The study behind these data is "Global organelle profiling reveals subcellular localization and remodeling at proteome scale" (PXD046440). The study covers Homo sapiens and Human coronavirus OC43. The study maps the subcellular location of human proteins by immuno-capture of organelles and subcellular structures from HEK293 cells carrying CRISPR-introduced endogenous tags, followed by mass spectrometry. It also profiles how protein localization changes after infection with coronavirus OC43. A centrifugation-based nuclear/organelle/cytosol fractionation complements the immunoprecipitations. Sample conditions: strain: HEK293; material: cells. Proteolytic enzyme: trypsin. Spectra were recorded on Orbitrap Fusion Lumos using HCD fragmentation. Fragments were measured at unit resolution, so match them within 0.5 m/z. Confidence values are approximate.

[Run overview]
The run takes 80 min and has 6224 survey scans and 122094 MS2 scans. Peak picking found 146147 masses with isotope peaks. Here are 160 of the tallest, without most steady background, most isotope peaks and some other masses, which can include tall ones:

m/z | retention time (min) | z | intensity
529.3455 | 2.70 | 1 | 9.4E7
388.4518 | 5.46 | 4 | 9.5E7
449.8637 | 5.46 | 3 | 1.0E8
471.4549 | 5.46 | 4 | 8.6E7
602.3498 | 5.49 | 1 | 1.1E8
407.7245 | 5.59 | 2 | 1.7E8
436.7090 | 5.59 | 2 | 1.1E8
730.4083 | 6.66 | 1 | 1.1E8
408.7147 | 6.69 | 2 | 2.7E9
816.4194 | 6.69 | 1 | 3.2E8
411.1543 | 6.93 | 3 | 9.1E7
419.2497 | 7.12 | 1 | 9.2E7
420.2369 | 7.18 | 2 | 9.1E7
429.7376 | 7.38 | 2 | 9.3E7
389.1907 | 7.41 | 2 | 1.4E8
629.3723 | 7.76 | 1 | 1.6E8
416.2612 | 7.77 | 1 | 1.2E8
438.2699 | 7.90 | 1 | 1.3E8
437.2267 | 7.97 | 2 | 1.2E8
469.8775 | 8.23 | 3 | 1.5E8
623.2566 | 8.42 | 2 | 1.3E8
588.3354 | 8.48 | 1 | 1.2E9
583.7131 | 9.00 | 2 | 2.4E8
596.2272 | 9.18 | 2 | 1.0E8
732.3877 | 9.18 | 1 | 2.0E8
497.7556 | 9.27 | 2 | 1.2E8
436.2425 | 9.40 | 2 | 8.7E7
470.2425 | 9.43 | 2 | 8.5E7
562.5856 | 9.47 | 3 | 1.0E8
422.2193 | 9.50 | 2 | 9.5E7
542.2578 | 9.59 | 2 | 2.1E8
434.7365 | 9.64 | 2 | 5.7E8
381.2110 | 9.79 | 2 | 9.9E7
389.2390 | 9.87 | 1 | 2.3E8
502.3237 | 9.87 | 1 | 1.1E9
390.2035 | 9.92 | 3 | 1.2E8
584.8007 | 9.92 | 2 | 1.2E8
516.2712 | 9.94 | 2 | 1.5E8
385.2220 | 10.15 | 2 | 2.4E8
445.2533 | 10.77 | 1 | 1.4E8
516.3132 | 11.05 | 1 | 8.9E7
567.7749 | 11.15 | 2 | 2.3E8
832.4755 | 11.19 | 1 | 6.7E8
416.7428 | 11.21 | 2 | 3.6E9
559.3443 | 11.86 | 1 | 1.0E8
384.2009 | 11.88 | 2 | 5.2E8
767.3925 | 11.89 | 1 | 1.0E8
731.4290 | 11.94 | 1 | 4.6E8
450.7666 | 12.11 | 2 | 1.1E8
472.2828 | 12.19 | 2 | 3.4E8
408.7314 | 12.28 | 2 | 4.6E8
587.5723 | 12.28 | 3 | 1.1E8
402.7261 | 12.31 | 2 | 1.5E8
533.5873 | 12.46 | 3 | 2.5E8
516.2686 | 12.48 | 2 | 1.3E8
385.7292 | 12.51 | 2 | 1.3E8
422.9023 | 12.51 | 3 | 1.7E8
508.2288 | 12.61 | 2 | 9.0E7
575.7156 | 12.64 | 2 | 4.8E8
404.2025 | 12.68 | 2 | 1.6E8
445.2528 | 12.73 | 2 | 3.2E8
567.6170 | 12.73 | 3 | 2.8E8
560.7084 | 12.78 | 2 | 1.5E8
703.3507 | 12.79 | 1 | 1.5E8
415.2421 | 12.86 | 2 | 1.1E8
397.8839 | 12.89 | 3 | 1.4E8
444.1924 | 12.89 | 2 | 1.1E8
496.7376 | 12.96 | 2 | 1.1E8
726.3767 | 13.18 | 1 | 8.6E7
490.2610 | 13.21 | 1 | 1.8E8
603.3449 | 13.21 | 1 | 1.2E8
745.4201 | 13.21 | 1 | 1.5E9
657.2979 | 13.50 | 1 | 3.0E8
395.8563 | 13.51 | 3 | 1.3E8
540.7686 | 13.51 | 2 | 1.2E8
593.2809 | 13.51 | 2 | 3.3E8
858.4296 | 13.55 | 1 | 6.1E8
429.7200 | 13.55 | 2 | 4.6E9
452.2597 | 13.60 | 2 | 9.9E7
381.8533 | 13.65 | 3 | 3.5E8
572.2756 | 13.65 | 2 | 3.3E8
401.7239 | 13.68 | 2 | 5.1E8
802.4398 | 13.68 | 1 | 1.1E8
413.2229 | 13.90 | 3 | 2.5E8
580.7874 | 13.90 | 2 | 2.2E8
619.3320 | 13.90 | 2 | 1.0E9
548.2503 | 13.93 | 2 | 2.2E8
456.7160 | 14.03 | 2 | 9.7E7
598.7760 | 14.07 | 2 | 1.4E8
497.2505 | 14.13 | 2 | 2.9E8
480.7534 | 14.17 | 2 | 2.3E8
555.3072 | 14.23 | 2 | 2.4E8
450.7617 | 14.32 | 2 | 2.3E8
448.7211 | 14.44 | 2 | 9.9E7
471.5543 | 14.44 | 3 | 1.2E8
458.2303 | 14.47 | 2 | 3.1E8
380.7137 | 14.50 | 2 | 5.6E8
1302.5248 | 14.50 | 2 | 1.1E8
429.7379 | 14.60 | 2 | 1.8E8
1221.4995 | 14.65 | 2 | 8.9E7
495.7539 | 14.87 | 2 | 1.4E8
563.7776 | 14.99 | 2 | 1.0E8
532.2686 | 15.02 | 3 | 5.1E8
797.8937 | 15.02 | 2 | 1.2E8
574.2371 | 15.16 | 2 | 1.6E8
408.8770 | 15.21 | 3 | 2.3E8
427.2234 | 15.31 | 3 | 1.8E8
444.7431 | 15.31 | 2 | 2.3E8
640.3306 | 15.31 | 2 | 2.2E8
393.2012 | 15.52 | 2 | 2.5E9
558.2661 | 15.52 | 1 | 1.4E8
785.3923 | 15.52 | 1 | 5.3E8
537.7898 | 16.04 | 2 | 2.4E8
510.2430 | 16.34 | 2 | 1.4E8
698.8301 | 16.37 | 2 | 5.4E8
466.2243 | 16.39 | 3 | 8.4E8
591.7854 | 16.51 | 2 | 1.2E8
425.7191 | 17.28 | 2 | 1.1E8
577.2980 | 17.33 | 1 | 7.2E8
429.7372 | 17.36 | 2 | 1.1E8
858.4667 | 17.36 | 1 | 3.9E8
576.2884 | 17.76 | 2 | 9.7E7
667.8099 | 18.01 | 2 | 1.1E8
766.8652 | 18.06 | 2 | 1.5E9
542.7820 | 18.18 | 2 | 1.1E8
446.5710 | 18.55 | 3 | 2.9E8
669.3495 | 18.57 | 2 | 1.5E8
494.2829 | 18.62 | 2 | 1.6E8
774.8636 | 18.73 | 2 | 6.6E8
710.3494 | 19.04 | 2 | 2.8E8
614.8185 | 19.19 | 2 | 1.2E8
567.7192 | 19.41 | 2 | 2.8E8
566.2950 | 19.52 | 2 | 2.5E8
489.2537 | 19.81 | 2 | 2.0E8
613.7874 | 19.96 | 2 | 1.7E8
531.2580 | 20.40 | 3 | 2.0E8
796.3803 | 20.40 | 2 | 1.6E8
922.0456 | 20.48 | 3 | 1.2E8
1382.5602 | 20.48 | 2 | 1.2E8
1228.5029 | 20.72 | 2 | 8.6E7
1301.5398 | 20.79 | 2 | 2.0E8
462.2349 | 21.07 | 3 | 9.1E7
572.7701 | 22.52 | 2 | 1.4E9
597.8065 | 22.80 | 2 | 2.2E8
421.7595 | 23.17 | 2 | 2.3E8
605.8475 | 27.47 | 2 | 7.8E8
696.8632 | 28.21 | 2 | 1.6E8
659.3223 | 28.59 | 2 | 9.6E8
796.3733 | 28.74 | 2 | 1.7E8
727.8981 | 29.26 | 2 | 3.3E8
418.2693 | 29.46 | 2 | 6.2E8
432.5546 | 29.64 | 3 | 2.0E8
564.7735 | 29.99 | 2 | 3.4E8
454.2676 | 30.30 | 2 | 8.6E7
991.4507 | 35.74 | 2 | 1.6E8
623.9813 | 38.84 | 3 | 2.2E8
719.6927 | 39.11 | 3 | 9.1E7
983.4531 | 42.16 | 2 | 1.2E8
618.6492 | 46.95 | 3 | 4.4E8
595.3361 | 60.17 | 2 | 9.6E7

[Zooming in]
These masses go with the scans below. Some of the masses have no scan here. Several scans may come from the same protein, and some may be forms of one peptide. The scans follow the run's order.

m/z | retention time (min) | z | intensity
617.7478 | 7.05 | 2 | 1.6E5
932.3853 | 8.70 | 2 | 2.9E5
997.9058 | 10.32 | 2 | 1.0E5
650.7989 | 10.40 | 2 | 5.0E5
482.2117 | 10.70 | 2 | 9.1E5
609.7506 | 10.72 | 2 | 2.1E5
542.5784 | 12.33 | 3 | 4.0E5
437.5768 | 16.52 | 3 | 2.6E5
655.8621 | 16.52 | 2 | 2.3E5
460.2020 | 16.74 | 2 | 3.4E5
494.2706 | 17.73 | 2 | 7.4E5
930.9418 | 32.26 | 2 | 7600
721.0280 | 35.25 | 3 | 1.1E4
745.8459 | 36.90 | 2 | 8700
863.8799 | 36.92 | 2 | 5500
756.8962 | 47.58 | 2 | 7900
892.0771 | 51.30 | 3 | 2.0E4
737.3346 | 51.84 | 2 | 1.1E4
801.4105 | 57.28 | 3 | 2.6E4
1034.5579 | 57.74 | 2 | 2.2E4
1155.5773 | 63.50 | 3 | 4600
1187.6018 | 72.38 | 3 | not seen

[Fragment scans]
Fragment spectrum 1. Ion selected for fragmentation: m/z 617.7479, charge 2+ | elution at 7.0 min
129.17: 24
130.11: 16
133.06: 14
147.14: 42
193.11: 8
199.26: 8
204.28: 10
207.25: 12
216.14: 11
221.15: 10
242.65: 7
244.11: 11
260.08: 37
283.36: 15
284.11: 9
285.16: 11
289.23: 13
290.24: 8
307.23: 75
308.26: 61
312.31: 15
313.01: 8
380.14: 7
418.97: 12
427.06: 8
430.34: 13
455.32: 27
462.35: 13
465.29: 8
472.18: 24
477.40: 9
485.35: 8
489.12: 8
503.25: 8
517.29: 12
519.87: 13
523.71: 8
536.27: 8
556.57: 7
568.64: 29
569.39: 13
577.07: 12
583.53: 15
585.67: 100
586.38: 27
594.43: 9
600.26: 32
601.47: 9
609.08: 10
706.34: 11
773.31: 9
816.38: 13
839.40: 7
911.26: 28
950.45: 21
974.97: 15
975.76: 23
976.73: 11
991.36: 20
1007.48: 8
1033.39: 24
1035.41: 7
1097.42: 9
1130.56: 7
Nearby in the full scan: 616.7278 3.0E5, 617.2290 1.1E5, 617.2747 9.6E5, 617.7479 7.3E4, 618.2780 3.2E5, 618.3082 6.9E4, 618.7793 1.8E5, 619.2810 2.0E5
Proposed sequence: HM(+15.99)EDEDSDLK
Confidence: 99%
Alternative assignments: none close
Source protein: Ceramide kinase (CERK, Q8TCT0)
Ion assignments: 129.17 y1-H2O, 147.14 y1, 260.08 y2, 285.16 b2, 289.23 y5(2+), 462.35 y4, 577.07 y5, 609.08 p-H2O(2+), 706.34 y6, 773.31 b6, 950.45 y8, 1097.42 y9

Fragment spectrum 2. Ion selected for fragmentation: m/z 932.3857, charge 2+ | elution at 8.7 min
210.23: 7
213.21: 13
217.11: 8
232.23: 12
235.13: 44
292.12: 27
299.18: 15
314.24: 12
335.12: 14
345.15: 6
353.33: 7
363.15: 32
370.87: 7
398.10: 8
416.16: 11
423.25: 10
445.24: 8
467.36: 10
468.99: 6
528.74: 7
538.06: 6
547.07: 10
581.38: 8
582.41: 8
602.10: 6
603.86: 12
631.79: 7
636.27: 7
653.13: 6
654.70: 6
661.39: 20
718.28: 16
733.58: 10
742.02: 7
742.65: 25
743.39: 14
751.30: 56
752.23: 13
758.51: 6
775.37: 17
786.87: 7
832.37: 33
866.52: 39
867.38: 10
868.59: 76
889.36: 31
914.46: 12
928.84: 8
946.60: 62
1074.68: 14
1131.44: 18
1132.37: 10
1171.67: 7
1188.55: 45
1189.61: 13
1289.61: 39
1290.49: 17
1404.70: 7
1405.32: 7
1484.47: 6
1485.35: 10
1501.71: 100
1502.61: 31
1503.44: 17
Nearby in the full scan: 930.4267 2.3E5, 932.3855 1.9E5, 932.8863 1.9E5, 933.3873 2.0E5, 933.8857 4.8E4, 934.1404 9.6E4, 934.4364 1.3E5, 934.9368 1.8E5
Proposed sequence: M(+15.99)SGAPDTGGQGGGGGGGGGGGSGR
Confidence: 99%
Alternative assignments: none close
Source protein: ER membrane protein complex subunit 10 (EMC10, Q5UCC4)
Ion assignments: 217.11 b2-H2O, 232.23 y2, 235.13 b2, 292.12 b3, 335.12 a4, 345.15 b4-H2O, 363.15 b4, 416.16 y5-NH3, 445.24 y13(2+), 528.74 y15-H2O(2+), 538.06 y15(2+), 636.27 y18-H2O(2+), 661.39 y9, 718.28 y10, 751.30 y20(2+), 775.37 y11, 786.87 y21(2+), 832.37 y12, 889.36 y13, 946.60 y14, 1074.68 y15, 1131.44 y16, 1132.37 y16 M+1, 1188.55 y17, 1189.61 y17 M+1, 1289.61 y18, 1290.49 y18 M+1, 1404.70 y19, 1501.71 y20, 1502.61 y20 M+1

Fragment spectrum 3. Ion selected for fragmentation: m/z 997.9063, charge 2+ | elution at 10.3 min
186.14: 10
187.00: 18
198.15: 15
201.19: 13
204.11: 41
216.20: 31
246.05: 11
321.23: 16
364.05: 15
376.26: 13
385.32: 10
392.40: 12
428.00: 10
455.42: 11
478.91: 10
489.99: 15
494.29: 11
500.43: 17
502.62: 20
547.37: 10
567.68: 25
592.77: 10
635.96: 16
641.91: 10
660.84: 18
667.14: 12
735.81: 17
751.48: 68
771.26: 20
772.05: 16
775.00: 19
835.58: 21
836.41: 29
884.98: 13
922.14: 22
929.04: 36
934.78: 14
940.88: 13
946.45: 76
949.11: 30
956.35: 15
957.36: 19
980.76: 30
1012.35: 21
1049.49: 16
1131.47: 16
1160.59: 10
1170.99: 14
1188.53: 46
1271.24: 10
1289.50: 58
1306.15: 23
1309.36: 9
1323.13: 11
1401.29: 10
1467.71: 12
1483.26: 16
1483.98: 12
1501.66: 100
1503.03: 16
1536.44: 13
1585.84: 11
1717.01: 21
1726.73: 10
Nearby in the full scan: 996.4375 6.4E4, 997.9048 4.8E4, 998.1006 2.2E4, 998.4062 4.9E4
Compared with scan 2, this peptide measures about 131.04 Da heavier. Shared peaks include that scan's y14, y16, y17, y18, y20 and y20(2+). Shifted by that mass: that scan's b4 to 494.29 (b5 here).
Proposed sequence: MM(+15.99)SGAPDTGGQGGGGGGGGGGGSGR
Confidence: 60%
Alternative assignments: M(+15.99)MSGAPDTGGQGGGGGGGGGGGSGR 30%
Source protein: ER membrane protein complex subunit 10 (EMC10, Q5UCC4)
Ion assignments (top candidate): 376.26 y4, 494.29 b5, 547.37 y7, 751.48 y20(2+), 836.41 a9, 946.45 y14, 1049.49 b11, 1131.47 y16, 1188.53 y17, 1289.50 y18, 1501.66 y20

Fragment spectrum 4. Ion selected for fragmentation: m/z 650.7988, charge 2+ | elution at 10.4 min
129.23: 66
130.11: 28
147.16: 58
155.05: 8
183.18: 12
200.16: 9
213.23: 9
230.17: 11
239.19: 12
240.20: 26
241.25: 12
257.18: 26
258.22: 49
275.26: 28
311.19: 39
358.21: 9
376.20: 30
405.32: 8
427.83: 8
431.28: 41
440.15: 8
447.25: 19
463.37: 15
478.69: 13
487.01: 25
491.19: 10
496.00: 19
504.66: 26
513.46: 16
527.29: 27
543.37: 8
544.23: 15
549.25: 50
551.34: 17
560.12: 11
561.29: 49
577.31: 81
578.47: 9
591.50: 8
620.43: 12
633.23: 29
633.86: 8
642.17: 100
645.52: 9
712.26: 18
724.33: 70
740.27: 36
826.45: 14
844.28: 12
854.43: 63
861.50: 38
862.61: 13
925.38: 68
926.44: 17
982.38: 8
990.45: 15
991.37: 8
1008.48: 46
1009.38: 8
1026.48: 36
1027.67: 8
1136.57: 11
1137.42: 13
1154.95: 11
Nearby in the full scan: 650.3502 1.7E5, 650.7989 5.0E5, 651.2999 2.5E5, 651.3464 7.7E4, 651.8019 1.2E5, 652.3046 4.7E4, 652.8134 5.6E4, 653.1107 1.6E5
Proposed sequence: (-17.03)-QAQEHYNATQK
Confidence: 99%
Alternative assignments: none close
Source protein: Enkurin domain-containing protein 1 (ENKD1, Q9H0I2)
Ion assignments: 129.23 y1-H2O, 147.16 y1, 155.05 a2, 183.18 b2, 257.18 y2-H2O, 258.22 y2-NH3, 275.26 y2, 311.19 b3, 358.21 y3-H2O, 376.20 y3, 427.83 b7(2+), 431.28 y7(2+), 440.15 b4, 447.25 y4, 463.37 b8(2+), 496.00 y8(2+), 543.37 y5-H2O, 561.29 y5, 577.31 b5, 578.47 b5 M+1, 642.17 p-H2O(2+), 724.33 y6, 740.27 b6, 854.43 b7, 861.50 y7, 862.61 y7 M+1, 925.38 b8, 926.44 b8 M+1, 990.45 y8, 991.37 y8 M+1, 1008.48 b9-H2O, 1009.38 b9-H2O M+1, 1026.48 b9, 1027.67 b9 M+1, 1136.57 b10-H2O, 1137.42 b10-NH3

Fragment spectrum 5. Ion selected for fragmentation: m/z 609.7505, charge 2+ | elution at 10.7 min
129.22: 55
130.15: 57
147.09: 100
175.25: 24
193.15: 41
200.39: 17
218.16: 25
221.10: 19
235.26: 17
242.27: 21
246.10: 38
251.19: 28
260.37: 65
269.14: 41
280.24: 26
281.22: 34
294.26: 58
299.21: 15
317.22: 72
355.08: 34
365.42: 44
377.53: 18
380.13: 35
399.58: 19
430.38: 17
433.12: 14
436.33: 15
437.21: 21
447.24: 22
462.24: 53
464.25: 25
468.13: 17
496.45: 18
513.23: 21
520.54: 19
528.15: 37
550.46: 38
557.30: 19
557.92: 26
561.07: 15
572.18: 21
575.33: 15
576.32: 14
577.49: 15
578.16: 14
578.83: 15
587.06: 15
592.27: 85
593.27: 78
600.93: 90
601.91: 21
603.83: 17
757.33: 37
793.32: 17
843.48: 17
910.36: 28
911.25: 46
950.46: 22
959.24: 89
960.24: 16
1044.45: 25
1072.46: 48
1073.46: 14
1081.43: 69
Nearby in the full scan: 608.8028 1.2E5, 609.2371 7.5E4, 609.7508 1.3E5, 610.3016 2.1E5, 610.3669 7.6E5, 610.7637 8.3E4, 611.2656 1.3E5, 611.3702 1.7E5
Relative to scan 1, this peptide measures about 15.99 Da lighter. Recurring here: scan 1's y1, y2, y4 and y8. Moved by the same mass: scan 1's b2 to 269.14, b6 to 757.33, y9 to 1081.43.
Proposed sequence: HMEDEDSDLK
Confidence: 99%
Alternative assignments: none close
Source protein: Ceramide kinase (CERK, Q8TCT0)
Ion assignments: 147.09 y1, 242.27 y2-H2O, 251.19 b2-H2O, 260.37 y2, 269.14 b2, 380.13 b3-H2O, 462.24 y4, 513.23 b4, 600.93 p-H2O(2+), 757.33 b6, 950.46 y8, 959.24 b8, 960.24 b8 M+1, 1044.45 a9, 1072.46 b9, 1073.46 b9 M+1, 1081.43 y9

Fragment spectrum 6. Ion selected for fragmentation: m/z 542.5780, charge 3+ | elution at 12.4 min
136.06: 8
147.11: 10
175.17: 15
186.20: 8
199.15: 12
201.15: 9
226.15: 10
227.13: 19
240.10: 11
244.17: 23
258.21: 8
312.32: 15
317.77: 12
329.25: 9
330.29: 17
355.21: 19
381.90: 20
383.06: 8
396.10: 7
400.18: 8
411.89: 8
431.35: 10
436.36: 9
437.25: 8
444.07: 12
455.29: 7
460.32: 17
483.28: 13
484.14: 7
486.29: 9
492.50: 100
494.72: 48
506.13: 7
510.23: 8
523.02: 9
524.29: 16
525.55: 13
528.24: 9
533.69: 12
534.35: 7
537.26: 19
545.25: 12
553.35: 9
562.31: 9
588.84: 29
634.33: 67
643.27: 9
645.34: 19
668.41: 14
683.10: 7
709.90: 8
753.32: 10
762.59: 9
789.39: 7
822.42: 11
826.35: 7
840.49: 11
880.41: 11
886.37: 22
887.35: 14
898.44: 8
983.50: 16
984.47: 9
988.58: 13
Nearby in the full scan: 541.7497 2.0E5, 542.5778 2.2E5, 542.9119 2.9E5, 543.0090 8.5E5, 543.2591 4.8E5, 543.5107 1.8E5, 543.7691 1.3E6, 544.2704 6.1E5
Proposed sequence: DQQEAAPPGSVDHM(+15.99)K
Confidence: 99%
Alternative assignments: none close
Source protein: Cingulin (CGN, Q9P2M7)
Ion assignments: 147.11 y1, 226.15 b2-H2O, 227.13 b2-NH3, 244.17 b2, 355.21 b3-NH3, 431.35 y3, 444.07 y8(2+), 483.28 b4-H2O or y9-H2O(2+), 492.50 y9(2+), 528.24 y4-H2O or y10(2+), 643.27 b6, 645.34 y5, 789.39 y7, 886.37 y8, 887.35 y8 M+1, 983.50 y9, 984.47 y9 M+1

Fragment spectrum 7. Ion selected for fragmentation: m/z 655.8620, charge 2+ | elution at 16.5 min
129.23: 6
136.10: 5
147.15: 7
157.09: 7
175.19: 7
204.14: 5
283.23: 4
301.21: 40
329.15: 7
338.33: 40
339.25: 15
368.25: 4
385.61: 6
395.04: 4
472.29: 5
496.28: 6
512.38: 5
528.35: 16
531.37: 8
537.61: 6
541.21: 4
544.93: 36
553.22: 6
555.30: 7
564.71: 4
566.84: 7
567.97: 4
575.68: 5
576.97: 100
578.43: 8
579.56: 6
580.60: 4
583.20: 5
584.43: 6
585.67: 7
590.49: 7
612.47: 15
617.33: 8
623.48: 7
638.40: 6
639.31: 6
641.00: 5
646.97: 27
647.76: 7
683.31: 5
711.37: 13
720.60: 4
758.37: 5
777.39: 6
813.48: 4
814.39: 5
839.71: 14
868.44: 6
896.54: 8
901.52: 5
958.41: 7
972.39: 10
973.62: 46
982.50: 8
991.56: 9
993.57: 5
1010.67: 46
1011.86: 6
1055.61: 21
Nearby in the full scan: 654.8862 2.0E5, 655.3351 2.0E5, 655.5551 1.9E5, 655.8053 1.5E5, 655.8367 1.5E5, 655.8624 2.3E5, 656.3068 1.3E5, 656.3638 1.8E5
Proposed sequence: RGDIIGVQGNPGK
Confidence: 99%
Alternative assignments: none close
Source protein: Lysine--tRNA ligase (KARS1, Q15046)
Ion assignments: 147.15 y1, 204.14 y2, 283.23 y3-H2O, 301.21 y3 or a3, 329.15 b3, 472.29 y5, 555.30 b5, 584.43 a6, 612.47 b6, 646.97 p-H2O(2+), 711.37 b7, 839.71 b8, 896.54 b9, 982.50 y10, 993.57 b10-NH3, 1010.67 b10, 1011.86 b10 M+1

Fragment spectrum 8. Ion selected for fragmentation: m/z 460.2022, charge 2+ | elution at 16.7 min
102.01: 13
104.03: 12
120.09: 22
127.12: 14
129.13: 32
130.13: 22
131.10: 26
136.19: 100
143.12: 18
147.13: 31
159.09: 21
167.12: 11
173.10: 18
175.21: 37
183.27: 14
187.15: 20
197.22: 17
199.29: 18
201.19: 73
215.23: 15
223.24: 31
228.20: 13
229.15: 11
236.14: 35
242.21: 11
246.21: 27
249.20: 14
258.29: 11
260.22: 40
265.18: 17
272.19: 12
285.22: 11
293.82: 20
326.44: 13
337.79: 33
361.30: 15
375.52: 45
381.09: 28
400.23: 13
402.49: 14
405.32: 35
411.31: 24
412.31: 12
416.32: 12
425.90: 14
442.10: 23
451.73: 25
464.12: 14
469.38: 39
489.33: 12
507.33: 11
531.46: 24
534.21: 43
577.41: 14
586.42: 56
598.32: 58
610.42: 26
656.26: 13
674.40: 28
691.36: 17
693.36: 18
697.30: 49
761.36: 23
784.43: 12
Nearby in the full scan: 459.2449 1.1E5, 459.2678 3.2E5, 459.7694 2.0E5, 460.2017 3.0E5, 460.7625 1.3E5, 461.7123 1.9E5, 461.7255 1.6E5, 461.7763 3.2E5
Proposed sequence: ASYEFM(+15.99)R
Confidence: 60%
Alternative assignments: ADENDEVK 10%; something unlisted 30%
Source protein: Pleckstrin homology domain-containing family J member 1 (PLEKHJ1, Q9NW61), if the peptide is right
Ion assignments (top candidate): 120.09 imm(F), 131.10 a2, 136.19 imm(Y), 159.09 b2, 175.21 y1, 469.38 y3, 598.32 y4, 761.36 y5

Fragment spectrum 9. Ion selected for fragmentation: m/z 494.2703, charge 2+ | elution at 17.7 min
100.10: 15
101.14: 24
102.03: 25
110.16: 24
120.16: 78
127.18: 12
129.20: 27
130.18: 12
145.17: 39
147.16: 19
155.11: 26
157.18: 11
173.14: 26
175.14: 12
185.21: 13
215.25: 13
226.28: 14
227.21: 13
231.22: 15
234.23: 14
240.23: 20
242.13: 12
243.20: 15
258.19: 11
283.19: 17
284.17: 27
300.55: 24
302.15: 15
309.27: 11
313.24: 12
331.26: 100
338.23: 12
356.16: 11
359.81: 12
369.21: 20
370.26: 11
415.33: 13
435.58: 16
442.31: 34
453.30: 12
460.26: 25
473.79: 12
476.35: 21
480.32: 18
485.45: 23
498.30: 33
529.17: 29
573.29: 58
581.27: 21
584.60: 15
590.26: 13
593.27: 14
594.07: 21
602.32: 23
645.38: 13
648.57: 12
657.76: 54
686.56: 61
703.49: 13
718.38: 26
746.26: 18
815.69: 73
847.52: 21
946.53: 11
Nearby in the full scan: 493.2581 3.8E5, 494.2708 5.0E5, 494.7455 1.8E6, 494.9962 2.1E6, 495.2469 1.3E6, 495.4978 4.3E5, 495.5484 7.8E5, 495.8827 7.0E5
Proposed sequence: ATEIIEPSK
Confidence: 99%
Alternative assignments: none close
Source protein: Broad substrate specificity ATP-binding cassette transporter ABCG2 (ABCG2, Q9UNQ0)
Ion assignments: 129.20 y1-H2O, 145.17 a2, 147.16 y1, 155.11 b2-H2O, 173.14 b2, 234.23 y2, 284.17 b3-H2O, 302.15 b3, 313.24 y3-H2O, 331.26 y3, 415.33 b4, 460.26 y4, 485.45 p-H2O(2+), 573.29 y5, 686.56 y6, 815.69 y7

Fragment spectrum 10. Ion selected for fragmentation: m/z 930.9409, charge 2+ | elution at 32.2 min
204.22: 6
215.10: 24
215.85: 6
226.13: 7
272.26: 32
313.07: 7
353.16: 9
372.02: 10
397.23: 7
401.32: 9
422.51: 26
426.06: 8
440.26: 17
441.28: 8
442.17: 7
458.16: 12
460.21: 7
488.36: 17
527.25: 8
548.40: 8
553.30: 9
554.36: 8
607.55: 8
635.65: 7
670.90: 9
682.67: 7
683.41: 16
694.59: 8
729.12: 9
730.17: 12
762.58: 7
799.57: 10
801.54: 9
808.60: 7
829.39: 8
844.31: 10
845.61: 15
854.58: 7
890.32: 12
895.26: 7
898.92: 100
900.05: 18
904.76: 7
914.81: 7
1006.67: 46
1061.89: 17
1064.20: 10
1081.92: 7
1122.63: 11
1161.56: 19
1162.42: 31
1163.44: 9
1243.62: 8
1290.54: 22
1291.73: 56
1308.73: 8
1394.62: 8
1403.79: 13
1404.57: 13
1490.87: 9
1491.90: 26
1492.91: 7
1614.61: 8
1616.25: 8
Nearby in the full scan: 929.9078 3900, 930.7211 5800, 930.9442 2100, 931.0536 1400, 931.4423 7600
Proposed sequence: EIQSLETSEDQLSEPR
Confidence: 99%
Alternative assignments: none close
Source protein: Transmembrane protein 108 (TMEM108, Q6UXF1)
Ion assignments: 215.10 a2, 226.13 b2-NH3, 272.26 y2, 353.16 b3-H2O, 401.32 y3, 440.26 b4-H2O, 458.16 b4, 488.36 y4, 553.30 b5-H2O, 683.41 b6-NH3, 729.12 y6, 801.54 b7, 844.31 y7, 1161.56 y10, 1243.62 b11-NH3, 1290.54 y11, 1403.79 y12, 1490.87 y13

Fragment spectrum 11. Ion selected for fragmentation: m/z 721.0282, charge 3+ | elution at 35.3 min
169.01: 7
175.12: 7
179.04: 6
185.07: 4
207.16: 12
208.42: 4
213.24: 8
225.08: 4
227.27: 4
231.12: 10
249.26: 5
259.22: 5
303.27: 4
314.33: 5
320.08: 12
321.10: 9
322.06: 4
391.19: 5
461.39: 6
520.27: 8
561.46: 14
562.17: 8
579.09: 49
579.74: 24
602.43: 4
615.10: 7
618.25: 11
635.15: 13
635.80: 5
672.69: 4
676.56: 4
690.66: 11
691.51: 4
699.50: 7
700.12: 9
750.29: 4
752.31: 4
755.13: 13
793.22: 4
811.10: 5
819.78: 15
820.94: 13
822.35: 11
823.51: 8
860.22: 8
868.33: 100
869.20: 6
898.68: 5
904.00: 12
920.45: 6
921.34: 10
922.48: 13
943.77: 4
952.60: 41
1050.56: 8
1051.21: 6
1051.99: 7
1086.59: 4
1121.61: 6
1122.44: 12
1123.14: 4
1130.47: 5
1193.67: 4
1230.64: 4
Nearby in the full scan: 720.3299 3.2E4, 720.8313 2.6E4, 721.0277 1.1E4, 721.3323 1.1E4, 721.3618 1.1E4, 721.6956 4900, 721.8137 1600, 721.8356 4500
Proposed sequence: EEPAPEEEEPLLLQRPER
Confidence: 80%
Alternative assignments: something unlisted 20%
Source protein: U3 small nucleolar RNA-associated protein 14 homolog A (UTP14A, Q9BVJ6), if the peptide is right
Ion assignments: 175.12 y1, 231.12 a2, 259.22 b2, 561.46 y9(2+), 579.09 y14(3+), 635.15 y16(3+) or b6-H2O, 690.66 y11(2+), 755.13 y12(2+), 819.78 y13(2+), 868.33 y14(2+), 1121.61 y9

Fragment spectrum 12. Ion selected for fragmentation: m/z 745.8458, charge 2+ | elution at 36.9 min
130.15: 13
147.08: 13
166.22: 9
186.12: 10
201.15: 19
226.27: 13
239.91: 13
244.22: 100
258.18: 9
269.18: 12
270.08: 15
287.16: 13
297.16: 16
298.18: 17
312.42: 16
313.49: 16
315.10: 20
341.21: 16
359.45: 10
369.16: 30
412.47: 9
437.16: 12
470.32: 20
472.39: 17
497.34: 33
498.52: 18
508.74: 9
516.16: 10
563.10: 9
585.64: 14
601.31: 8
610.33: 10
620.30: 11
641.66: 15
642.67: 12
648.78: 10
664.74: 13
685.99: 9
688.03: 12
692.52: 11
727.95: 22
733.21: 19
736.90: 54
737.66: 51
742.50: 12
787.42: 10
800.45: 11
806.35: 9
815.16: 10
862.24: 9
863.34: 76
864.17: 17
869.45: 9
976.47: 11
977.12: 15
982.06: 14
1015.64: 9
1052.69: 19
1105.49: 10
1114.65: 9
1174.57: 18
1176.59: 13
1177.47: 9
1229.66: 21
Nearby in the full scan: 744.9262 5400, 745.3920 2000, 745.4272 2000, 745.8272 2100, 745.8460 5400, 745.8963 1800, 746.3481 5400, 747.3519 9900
Proposed sequence: QWAEIGFQGDDPK
Confidence: 99%
Alternative assignments: none close
Source protein: ELMO domain-containing protein 2 (ELMOD2, Q8IZ81)
Ion assignments: 130.15 y1-NH3, 147.08 y1, 244.22 y2, 287.16 a2, 297.16 b2-H2O, 298.18 b2-NH3, 315.10 b2, 341.21 y3-H2O, 369.16 b3-NH3, 497.34 b4-H2O, 610.33 b5-H2O, 736.90 p-H2O(2+), 806.35 y7, 863.34 y8, 864.17 y8 M+1, 976.47 y9, 1105.49 y10, 1176.59 y11, 1177.47 y11 M+1

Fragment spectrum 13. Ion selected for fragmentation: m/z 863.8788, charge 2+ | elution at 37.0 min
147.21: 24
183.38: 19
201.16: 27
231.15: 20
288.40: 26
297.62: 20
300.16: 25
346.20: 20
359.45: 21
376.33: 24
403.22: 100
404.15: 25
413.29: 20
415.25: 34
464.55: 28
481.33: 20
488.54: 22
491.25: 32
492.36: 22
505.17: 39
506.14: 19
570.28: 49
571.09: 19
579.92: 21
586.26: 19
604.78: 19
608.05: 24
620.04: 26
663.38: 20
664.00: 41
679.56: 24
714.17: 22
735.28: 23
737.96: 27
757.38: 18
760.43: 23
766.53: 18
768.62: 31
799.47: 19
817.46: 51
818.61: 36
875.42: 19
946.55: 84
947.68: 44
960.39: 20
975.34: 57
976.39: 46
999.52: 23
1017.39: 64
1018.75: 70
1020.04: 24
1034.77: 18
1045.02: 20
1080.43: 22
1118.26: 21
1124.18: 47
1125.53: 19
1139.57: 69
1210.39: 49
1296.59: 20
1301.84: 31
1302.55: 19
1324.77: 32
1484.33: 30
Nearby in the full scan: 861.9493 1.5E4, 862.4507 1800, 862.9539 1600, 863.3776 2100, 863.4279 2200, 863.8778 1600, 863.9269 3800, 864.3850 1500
Proposed sequence: EIC(+57.02)NAYTELN(+0.98)DPMR
Confidence: 80%
Alternative assignments: something unlisted 20%
Source protein: Lysine--tRNA ligase (KARS1, Q15046), if the peptide is right
Ion assignments: 403.22 y3 or b3, 570.28 b5-H2O or y9(2+), 799.47 y13(2+), 875.42 y7, 1139.57 y9, 1210.39 y10, 1296.59 a11, 1324.77 y11, 1484.33 y12

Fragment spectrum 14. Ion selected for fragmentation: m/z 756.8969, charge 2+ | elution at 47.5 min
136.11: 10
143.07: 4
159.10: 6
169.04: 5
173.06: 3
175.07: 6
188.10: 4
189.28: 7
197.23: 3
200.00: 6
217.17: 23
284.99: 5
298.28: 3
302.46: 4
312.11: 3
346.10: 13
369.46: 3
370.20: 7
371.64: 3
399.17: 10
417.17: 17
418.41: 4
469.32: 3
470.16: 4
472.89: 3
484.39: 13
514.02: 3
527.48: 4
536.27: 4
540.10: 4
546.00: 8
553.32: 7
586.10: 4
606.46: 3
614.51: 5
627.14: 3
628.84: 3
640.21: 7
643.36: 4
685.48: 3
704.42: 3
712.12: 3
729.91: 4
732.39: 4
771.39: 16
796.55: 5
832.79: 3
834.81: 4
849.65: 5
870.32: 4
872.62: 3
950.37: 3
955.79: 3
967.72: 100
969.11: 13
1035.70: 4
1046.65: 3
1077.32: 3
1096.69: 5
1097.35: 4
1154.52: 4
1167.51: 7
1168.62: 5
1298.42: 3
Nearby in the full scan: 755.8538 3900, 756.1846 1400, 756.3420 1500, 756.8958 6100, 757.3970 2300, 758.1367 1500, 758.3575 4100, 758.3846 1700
Proposed sequence: TDEAEPVGALLLER
Confidence: 99%
Alternative assignments: none close
Source protein: Pleckstrin homology domain-containing family J member 1 (PLEKHJ1, Q9NW61)
Ion assignments: 175.07 y1, 217.17 b2, 346.10 b3, 399.17 b4-H2O or y3-H2O, 417.17 b4 or y3, 484.39 y9(2+), 771.39 y7, 870.32 b9, 967.72 y9, 1167.51 y11, 1168.62 y11 M+1

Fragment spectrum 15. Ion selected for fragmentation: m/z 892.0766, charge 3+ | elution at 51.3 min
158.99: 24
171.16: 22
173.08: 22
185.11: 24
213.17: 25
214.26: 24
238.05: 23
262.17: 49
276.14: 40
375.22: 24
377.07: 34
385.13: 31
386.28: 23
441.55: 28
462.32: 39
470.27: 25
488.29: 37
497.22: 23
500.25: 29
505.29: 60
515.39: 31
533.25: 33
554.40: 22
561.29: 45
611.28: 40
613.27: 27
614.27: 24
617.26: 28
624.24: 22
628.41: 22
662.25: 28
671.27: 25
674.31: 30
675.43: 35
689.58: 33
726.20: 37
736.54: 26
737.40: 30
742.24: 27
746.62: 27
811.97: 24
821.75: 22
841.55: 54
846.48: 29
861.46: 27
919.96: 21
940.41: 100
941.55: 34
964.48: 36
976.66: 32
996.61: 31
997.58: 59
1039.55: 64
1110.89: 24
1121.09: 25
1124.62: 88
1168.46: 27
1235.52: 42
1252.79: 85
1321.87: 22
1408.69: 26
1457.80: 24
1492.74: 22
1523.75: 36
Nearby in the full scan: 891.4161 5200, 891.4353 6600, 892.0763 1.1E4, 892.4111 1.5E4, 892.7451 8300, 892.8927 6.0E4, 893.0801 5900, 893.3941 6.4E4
Proposed sequence: (-17.03)-QIPSAEDLETDGGGPGQVVDDGLEHR
Confidence: 90%
Alternative assignments: none close
Source protein: Histone deacetylase 7 (HDAC7, Q8WUI4)
Ion assignments: 554.40 y4, 611.28 y5, 613.27 y18(3+) or y11(2+), 689.58 y20(3+) or y13(2+), 726.20 y6, 841.55 y7, 940.41 y8, 941.55 y8 M+1, 1039.55 y9, 1492.74 y15

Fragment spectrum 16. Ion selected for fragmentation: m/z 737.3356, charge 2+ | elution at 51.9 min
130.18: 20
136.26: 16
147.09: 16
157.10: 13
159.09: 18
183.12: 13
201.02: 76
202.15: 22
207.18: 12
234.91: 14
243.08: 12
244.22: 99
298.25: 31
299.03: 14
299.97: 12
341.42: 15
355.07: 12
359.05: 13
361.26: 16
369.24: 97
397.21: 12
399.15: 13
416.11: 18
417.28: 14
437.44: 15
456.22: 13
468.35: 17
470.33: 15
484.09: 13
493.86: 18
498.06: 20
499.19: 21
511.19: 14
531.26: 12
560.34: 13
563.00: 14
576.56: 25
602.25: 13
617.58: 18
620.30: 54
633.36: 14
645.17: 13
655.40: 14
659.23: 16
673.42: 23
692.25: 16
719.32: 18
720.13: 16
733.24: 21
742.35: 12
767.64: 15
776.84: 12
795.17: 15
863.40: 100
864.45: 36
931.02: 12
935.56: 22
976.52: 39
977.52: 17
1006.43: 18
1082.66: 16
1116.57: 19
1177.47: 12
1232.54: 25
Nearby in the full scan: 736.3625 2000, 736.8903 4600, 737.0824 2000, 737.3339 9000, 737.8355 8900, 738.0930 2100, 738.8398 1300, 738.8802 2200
Relative to scan 12, the neutral mass is about 17.02 Da lighter. Recurring here: scan 12's y1, y2, y8 and y9. Moved by the same mass: scan 12's b2 to 298.25.
Proposed sequence: (-17.03)-QWAEIGFQGDDPK
Confidence: 99%
Alternative assignments: none close
Source protein: ELMO domain-containing protein 2 (ELMOD2, Q8IZ81)
Ion assignments: 147.09 y1, 159.09 imm(W), 244.22 y2, 298.25 b2, 369.24 b3, 456.22 y4-H2O, 470.33 a4, 531.26 y5, 659.23 y6, 863.40 y8, 864.45 y8 M+1, 976.52 y9, 977.52 y9 M+1

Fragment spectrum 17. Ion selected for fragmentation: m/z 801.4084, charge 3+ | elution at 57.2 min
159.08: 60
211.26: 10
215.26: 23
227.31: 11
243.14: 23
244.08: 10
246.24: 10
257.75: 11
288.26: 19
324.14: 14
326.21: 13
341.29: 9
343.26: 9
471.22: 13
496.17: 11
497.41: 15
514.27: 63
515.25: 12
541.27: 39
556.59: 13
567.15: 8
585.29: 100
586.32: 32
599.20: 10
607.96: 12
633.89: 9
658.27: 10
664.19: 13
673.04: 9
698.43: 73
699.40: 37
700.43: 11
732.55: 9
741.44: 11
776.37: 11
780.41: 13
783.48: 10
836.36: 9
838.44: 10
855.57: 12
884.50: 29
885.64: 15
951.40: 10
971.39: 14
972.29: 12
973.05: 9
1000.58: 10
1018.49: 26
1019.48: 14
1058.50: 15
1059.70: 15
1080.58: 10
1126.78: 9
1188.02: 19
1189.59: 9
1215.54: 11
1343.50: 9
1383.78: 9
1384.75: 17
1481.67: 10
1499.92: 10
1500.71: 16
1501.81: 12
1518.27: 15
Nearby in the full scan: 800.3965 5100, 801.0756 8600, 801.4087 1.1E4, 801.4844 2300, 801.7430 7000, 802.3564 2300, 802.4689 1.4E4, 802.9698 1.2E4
Proposed sequence: IETFLNHYPVESSWIAPELR selected as M+1
Confidence: 75%
Alternative assignments: IETFLN(+0.98)HYPVESSWIAPELR 5%; something unlisted 20%
Source protein: ATP-dependent RNA helicase DHX30 (DHX30, Q7L2E3), if the peptide is right
Ion assignments (top candidate): 159.08 imm(W), 243.14 b2, 257.75 y4(2+), 288.26 y2, 326.21 b3-H2O, 514.27 y4, 515.25 y4 M+1, 585.29 y5, 586.32 y5 M+1, 607.96 b10(2+), 698.43 y6, 699.40 y6 M+1, 838.44 b7-NH3, 855.57 b7, 884.50 y7, 885.64 y7 M+1, 971.39 y8, 1000.58 b8-H2O, 1018.49 b8, 1019.48 b8 M+1, 1058.50 y9, 1383.78 y12, 1500.71 b13-NH3, 1501.81 b13-NH3 M+1

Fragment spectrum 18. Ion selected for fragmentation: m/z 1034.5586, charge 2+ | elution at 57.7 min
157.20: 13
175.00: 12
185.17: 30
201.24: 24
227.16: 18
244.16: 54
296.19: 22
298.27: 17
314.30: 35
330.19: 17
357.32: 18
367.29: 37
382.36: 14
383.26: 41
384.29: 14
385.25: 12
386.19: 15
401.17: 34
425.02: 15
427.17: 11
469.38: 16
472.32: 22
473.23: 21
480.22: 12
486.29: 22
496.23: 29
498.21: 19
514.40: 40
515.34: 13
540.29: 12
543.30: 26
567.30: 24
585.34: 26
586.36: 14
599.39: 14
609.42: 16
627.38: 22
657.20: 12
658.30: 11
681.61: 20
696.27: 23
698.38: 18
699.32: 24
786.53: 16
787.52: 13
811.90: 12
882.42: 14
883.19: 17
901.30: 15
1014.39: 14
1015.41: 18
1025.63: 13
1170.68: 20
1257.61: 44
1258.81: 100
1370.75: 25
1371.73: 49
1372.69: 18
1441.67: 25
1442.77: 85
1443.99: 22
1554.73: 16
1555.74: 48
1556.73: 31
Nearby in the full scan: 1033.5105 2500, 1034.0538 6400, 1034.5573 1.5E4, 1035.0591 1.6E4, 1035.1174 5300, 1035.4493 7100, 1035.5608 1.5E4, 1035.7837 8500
Proposed sequence: LAESLLALSQQEELADLPK
Confidence: 99%
Alternative assignments: none close
Source protein: U3 small nucleolar RNA-associated protein 14 homolog A (UTP14A, Q9BVJ6)
Ion assignments: 157.20 a2, 185.17 b2, 227.16 y2-NH3, 244.16 y2, 296.19 b3-H2O, 314.30 b3, 357.32 y3, 383.26 b4-H2O, 384.29 b4-H2O M+1, 401.17 b4, 472.32 y4, 486.29 a5, 496.23 b5-H2O, 514.40 b5, 515.34 b5 M+1, 543.30 y5, 599.39 a6, 609.42 b6-H2O, 627.38 b6, 698.38 b7, 1025.63 p-H2O(2+), 1170.68 y10, 1257.61 y11, 1370.75 y12, 1441.67 y13, 1554.73 y14

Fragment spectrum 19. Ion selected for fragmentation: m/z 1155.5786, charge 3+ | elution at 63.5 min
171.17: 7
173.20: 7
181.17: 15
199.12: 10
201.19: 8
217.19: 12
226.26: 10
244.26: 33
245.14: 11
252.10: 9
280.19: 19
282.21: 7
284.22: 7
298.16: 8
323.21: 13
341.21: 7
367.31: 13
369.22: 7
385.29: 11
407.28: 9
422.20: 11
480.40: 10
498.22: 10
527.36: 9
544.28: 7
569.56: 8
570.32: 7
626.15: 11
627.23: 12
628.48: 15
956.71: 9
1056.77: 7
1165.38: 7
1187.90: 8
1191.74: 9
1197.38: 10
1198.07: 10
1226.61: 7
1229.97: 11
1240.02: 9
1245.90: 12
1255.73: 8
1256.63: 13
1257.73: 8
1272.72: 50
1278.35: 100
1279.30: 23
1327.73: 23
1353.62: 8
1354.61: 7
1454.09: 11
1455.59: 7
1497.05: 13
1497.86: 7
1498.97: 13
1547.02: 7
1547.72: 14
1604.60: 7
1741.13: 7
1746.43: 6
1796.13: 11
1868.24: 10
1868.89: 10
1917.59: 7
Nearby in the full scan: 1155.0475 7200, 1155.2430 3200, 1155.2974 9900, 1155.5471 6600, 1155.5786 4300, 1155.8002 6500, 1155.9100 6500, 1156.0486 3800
Proposed sequence: RITDNDIQSLVLEIEGTNVSTTYITC(+57.02)PADPK selected as M+1
Confidence: 50%
Alternative assignments: something unlisted 50%
Source protein: Cilia- and flagella-associated protein 20 (CFAP20, Q9Y6A4), if the peptide is right
Ion assignments: 226.26 y2-H2O, 244.26 y2, 252.10 b2-H2O, 341.21 y3-H2O, 527.36 y5, 628.48 b11(2+), 956.71 b8, 1165.38 y10, 1191.74 b22-H2O(2+), 1245.90 y23-H2O(2+), 1255.73 b11, 1353.62 y12, 1354.61 y12 M+1, 1547.72 y28(2+)

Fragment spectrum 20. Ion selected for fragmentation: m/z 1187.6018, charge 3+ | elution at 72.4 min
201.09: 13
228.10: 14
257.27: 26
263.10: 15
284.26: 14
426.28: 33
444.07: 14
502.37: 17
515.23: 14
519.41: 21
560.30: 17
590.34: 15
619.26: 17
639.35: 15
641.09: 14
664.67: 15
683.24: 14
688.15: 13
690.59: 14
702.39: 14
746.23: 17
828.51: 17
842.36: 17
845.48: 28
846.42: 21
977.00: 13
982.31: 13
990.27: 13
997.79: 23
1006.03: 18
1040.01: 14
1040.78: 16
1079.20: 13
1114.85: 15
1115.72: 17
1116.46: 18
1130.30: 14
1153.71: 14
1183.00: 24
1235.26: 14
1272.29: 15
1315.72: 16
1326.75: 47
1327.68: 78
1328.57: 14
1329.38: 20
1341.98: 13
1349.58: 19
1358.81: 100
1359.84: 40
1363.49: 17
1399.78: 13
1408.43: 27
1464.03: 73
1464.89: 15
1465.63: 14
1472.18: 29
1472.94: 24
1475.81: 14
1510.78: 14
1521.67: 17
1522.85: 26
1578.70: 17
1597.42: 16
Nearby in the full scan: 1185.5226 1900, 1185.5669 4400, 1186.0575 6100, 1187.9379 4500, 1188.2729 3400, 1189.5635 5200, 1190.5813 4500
Proposed sequence: YVQQVQVSC(+57.02)FN(+0.98)ELEVC(+57.02)IHPDGVIPVLTFLR
Confidence: 25%
Alternative assignments: something unlisted 75%
Source protein: NADH dehydrogenase [ubiquinone] iron-sulfur protein 3, mitochondrial (NDUFS3, O75489), if the peptide is right
Ion assignments: 263.10 b2, 519.41 b4 or y4-NH3, 590.34 a5, 746.23 b6, 828.51 y7-NH3 or b7-NH3, 845.48 y7 or b7, 1040.01 y18(2+), 1040.78 b17-H2O(2+) or y9-NH3, 1114.85 y10, 1235.26 y21(2+), 1326.75 y12, 1358.81 y23(2+) or b23(2+), 1408.43 y24(2+), 1464.03 y13, 1464.89 y13 M+1, 1465.63 b12-H2O, 1472.18 y25(2+), 1521.67 y26(2+), 1578.70 b13-H2O

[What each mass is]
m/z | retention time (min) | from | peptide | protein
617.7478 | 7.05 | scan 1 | HM(+15.99)EDEDSDLK | CERK
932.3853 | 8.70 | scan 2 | M(+15.99)SGAPDTGGQGGGGGGGGGGGSGR | EMC10
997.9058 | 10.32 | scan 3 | MM(+15.99)SGAPDTGGQGGGGGGGGGGGSGR (site uncertain) | EMC10
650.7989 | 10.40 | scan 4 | (-17.03)-QAQEHYNATQK | ENKD1
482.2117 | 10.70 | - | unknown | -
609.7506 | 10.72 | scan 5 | HMEDEDSDLK | CERK
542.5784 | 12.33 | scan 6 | DQQEAAPPGSVDHM(+15.99)K | CGN
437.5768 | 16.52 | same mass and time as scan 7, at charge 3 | RGDIIGVQGNPGK | KARS1
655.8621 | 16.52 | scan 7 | RGDIIGVQGNPGK | KARS1
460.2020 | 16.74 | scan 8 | ASYEFM(+15.99)R (uncertain) | PLEKHJ1, if the peptide is right
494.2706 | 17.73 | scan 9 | ATEIIEPSK | ABCG2
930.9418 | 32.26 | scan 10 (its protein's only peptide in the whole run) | EIQSLETSEDQLSEPR | TMEM108 (rests on one peptide)
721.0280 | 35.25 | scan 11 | EEPAPEEEEPLLLQRPER (uncertain) | UTP14A, if the peptide is right
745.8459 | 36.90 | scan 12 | QWAEIGFQGDDPK | ELMOD2
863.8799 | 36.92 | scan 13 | EIC(+57.02)NAYTELN(+0.98)DPMR (uncertain) | KARS1, if the peptide is right
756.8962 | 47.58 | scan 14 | TDEAEPVGALLLER | PLEKHJ1
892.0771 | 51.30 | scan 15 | (-17.03)-QIPSAEDLETDGGGPGQVVDDGLEHR | HDAC7
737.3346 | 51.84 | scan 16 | (-17.03)-QWAEIGFQGDDPK | ELMOD2
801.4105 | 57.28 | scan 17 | IETFLNHYPVESSWIAPELR selected as M+1 (uncertain) | DHX30, if the peptide is right
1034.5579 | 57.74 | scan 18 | LAESLLALSQQEELADLPK | UTP14A
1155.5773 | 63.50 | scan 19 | RITDNDIQSLVLEIEGTNVSTTYITC(+57.02)PADPK selected as M+1 (uncertain) | CFAP20, if the peptide is right
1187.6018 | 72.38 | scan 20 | YVQQVQVSC(+57.02)FN(+0.98)ELEVC(+57.02)IHPDGVIPVLTFLR (only a guess) | NDUFS3, if the peptide is right

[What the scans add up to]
- Scans 2 and 3: 2 peptides of ER membrane protein complex subunit 10 (EMC10, Q5UCC4). These scans cover residues 238-262 of its 262 residues.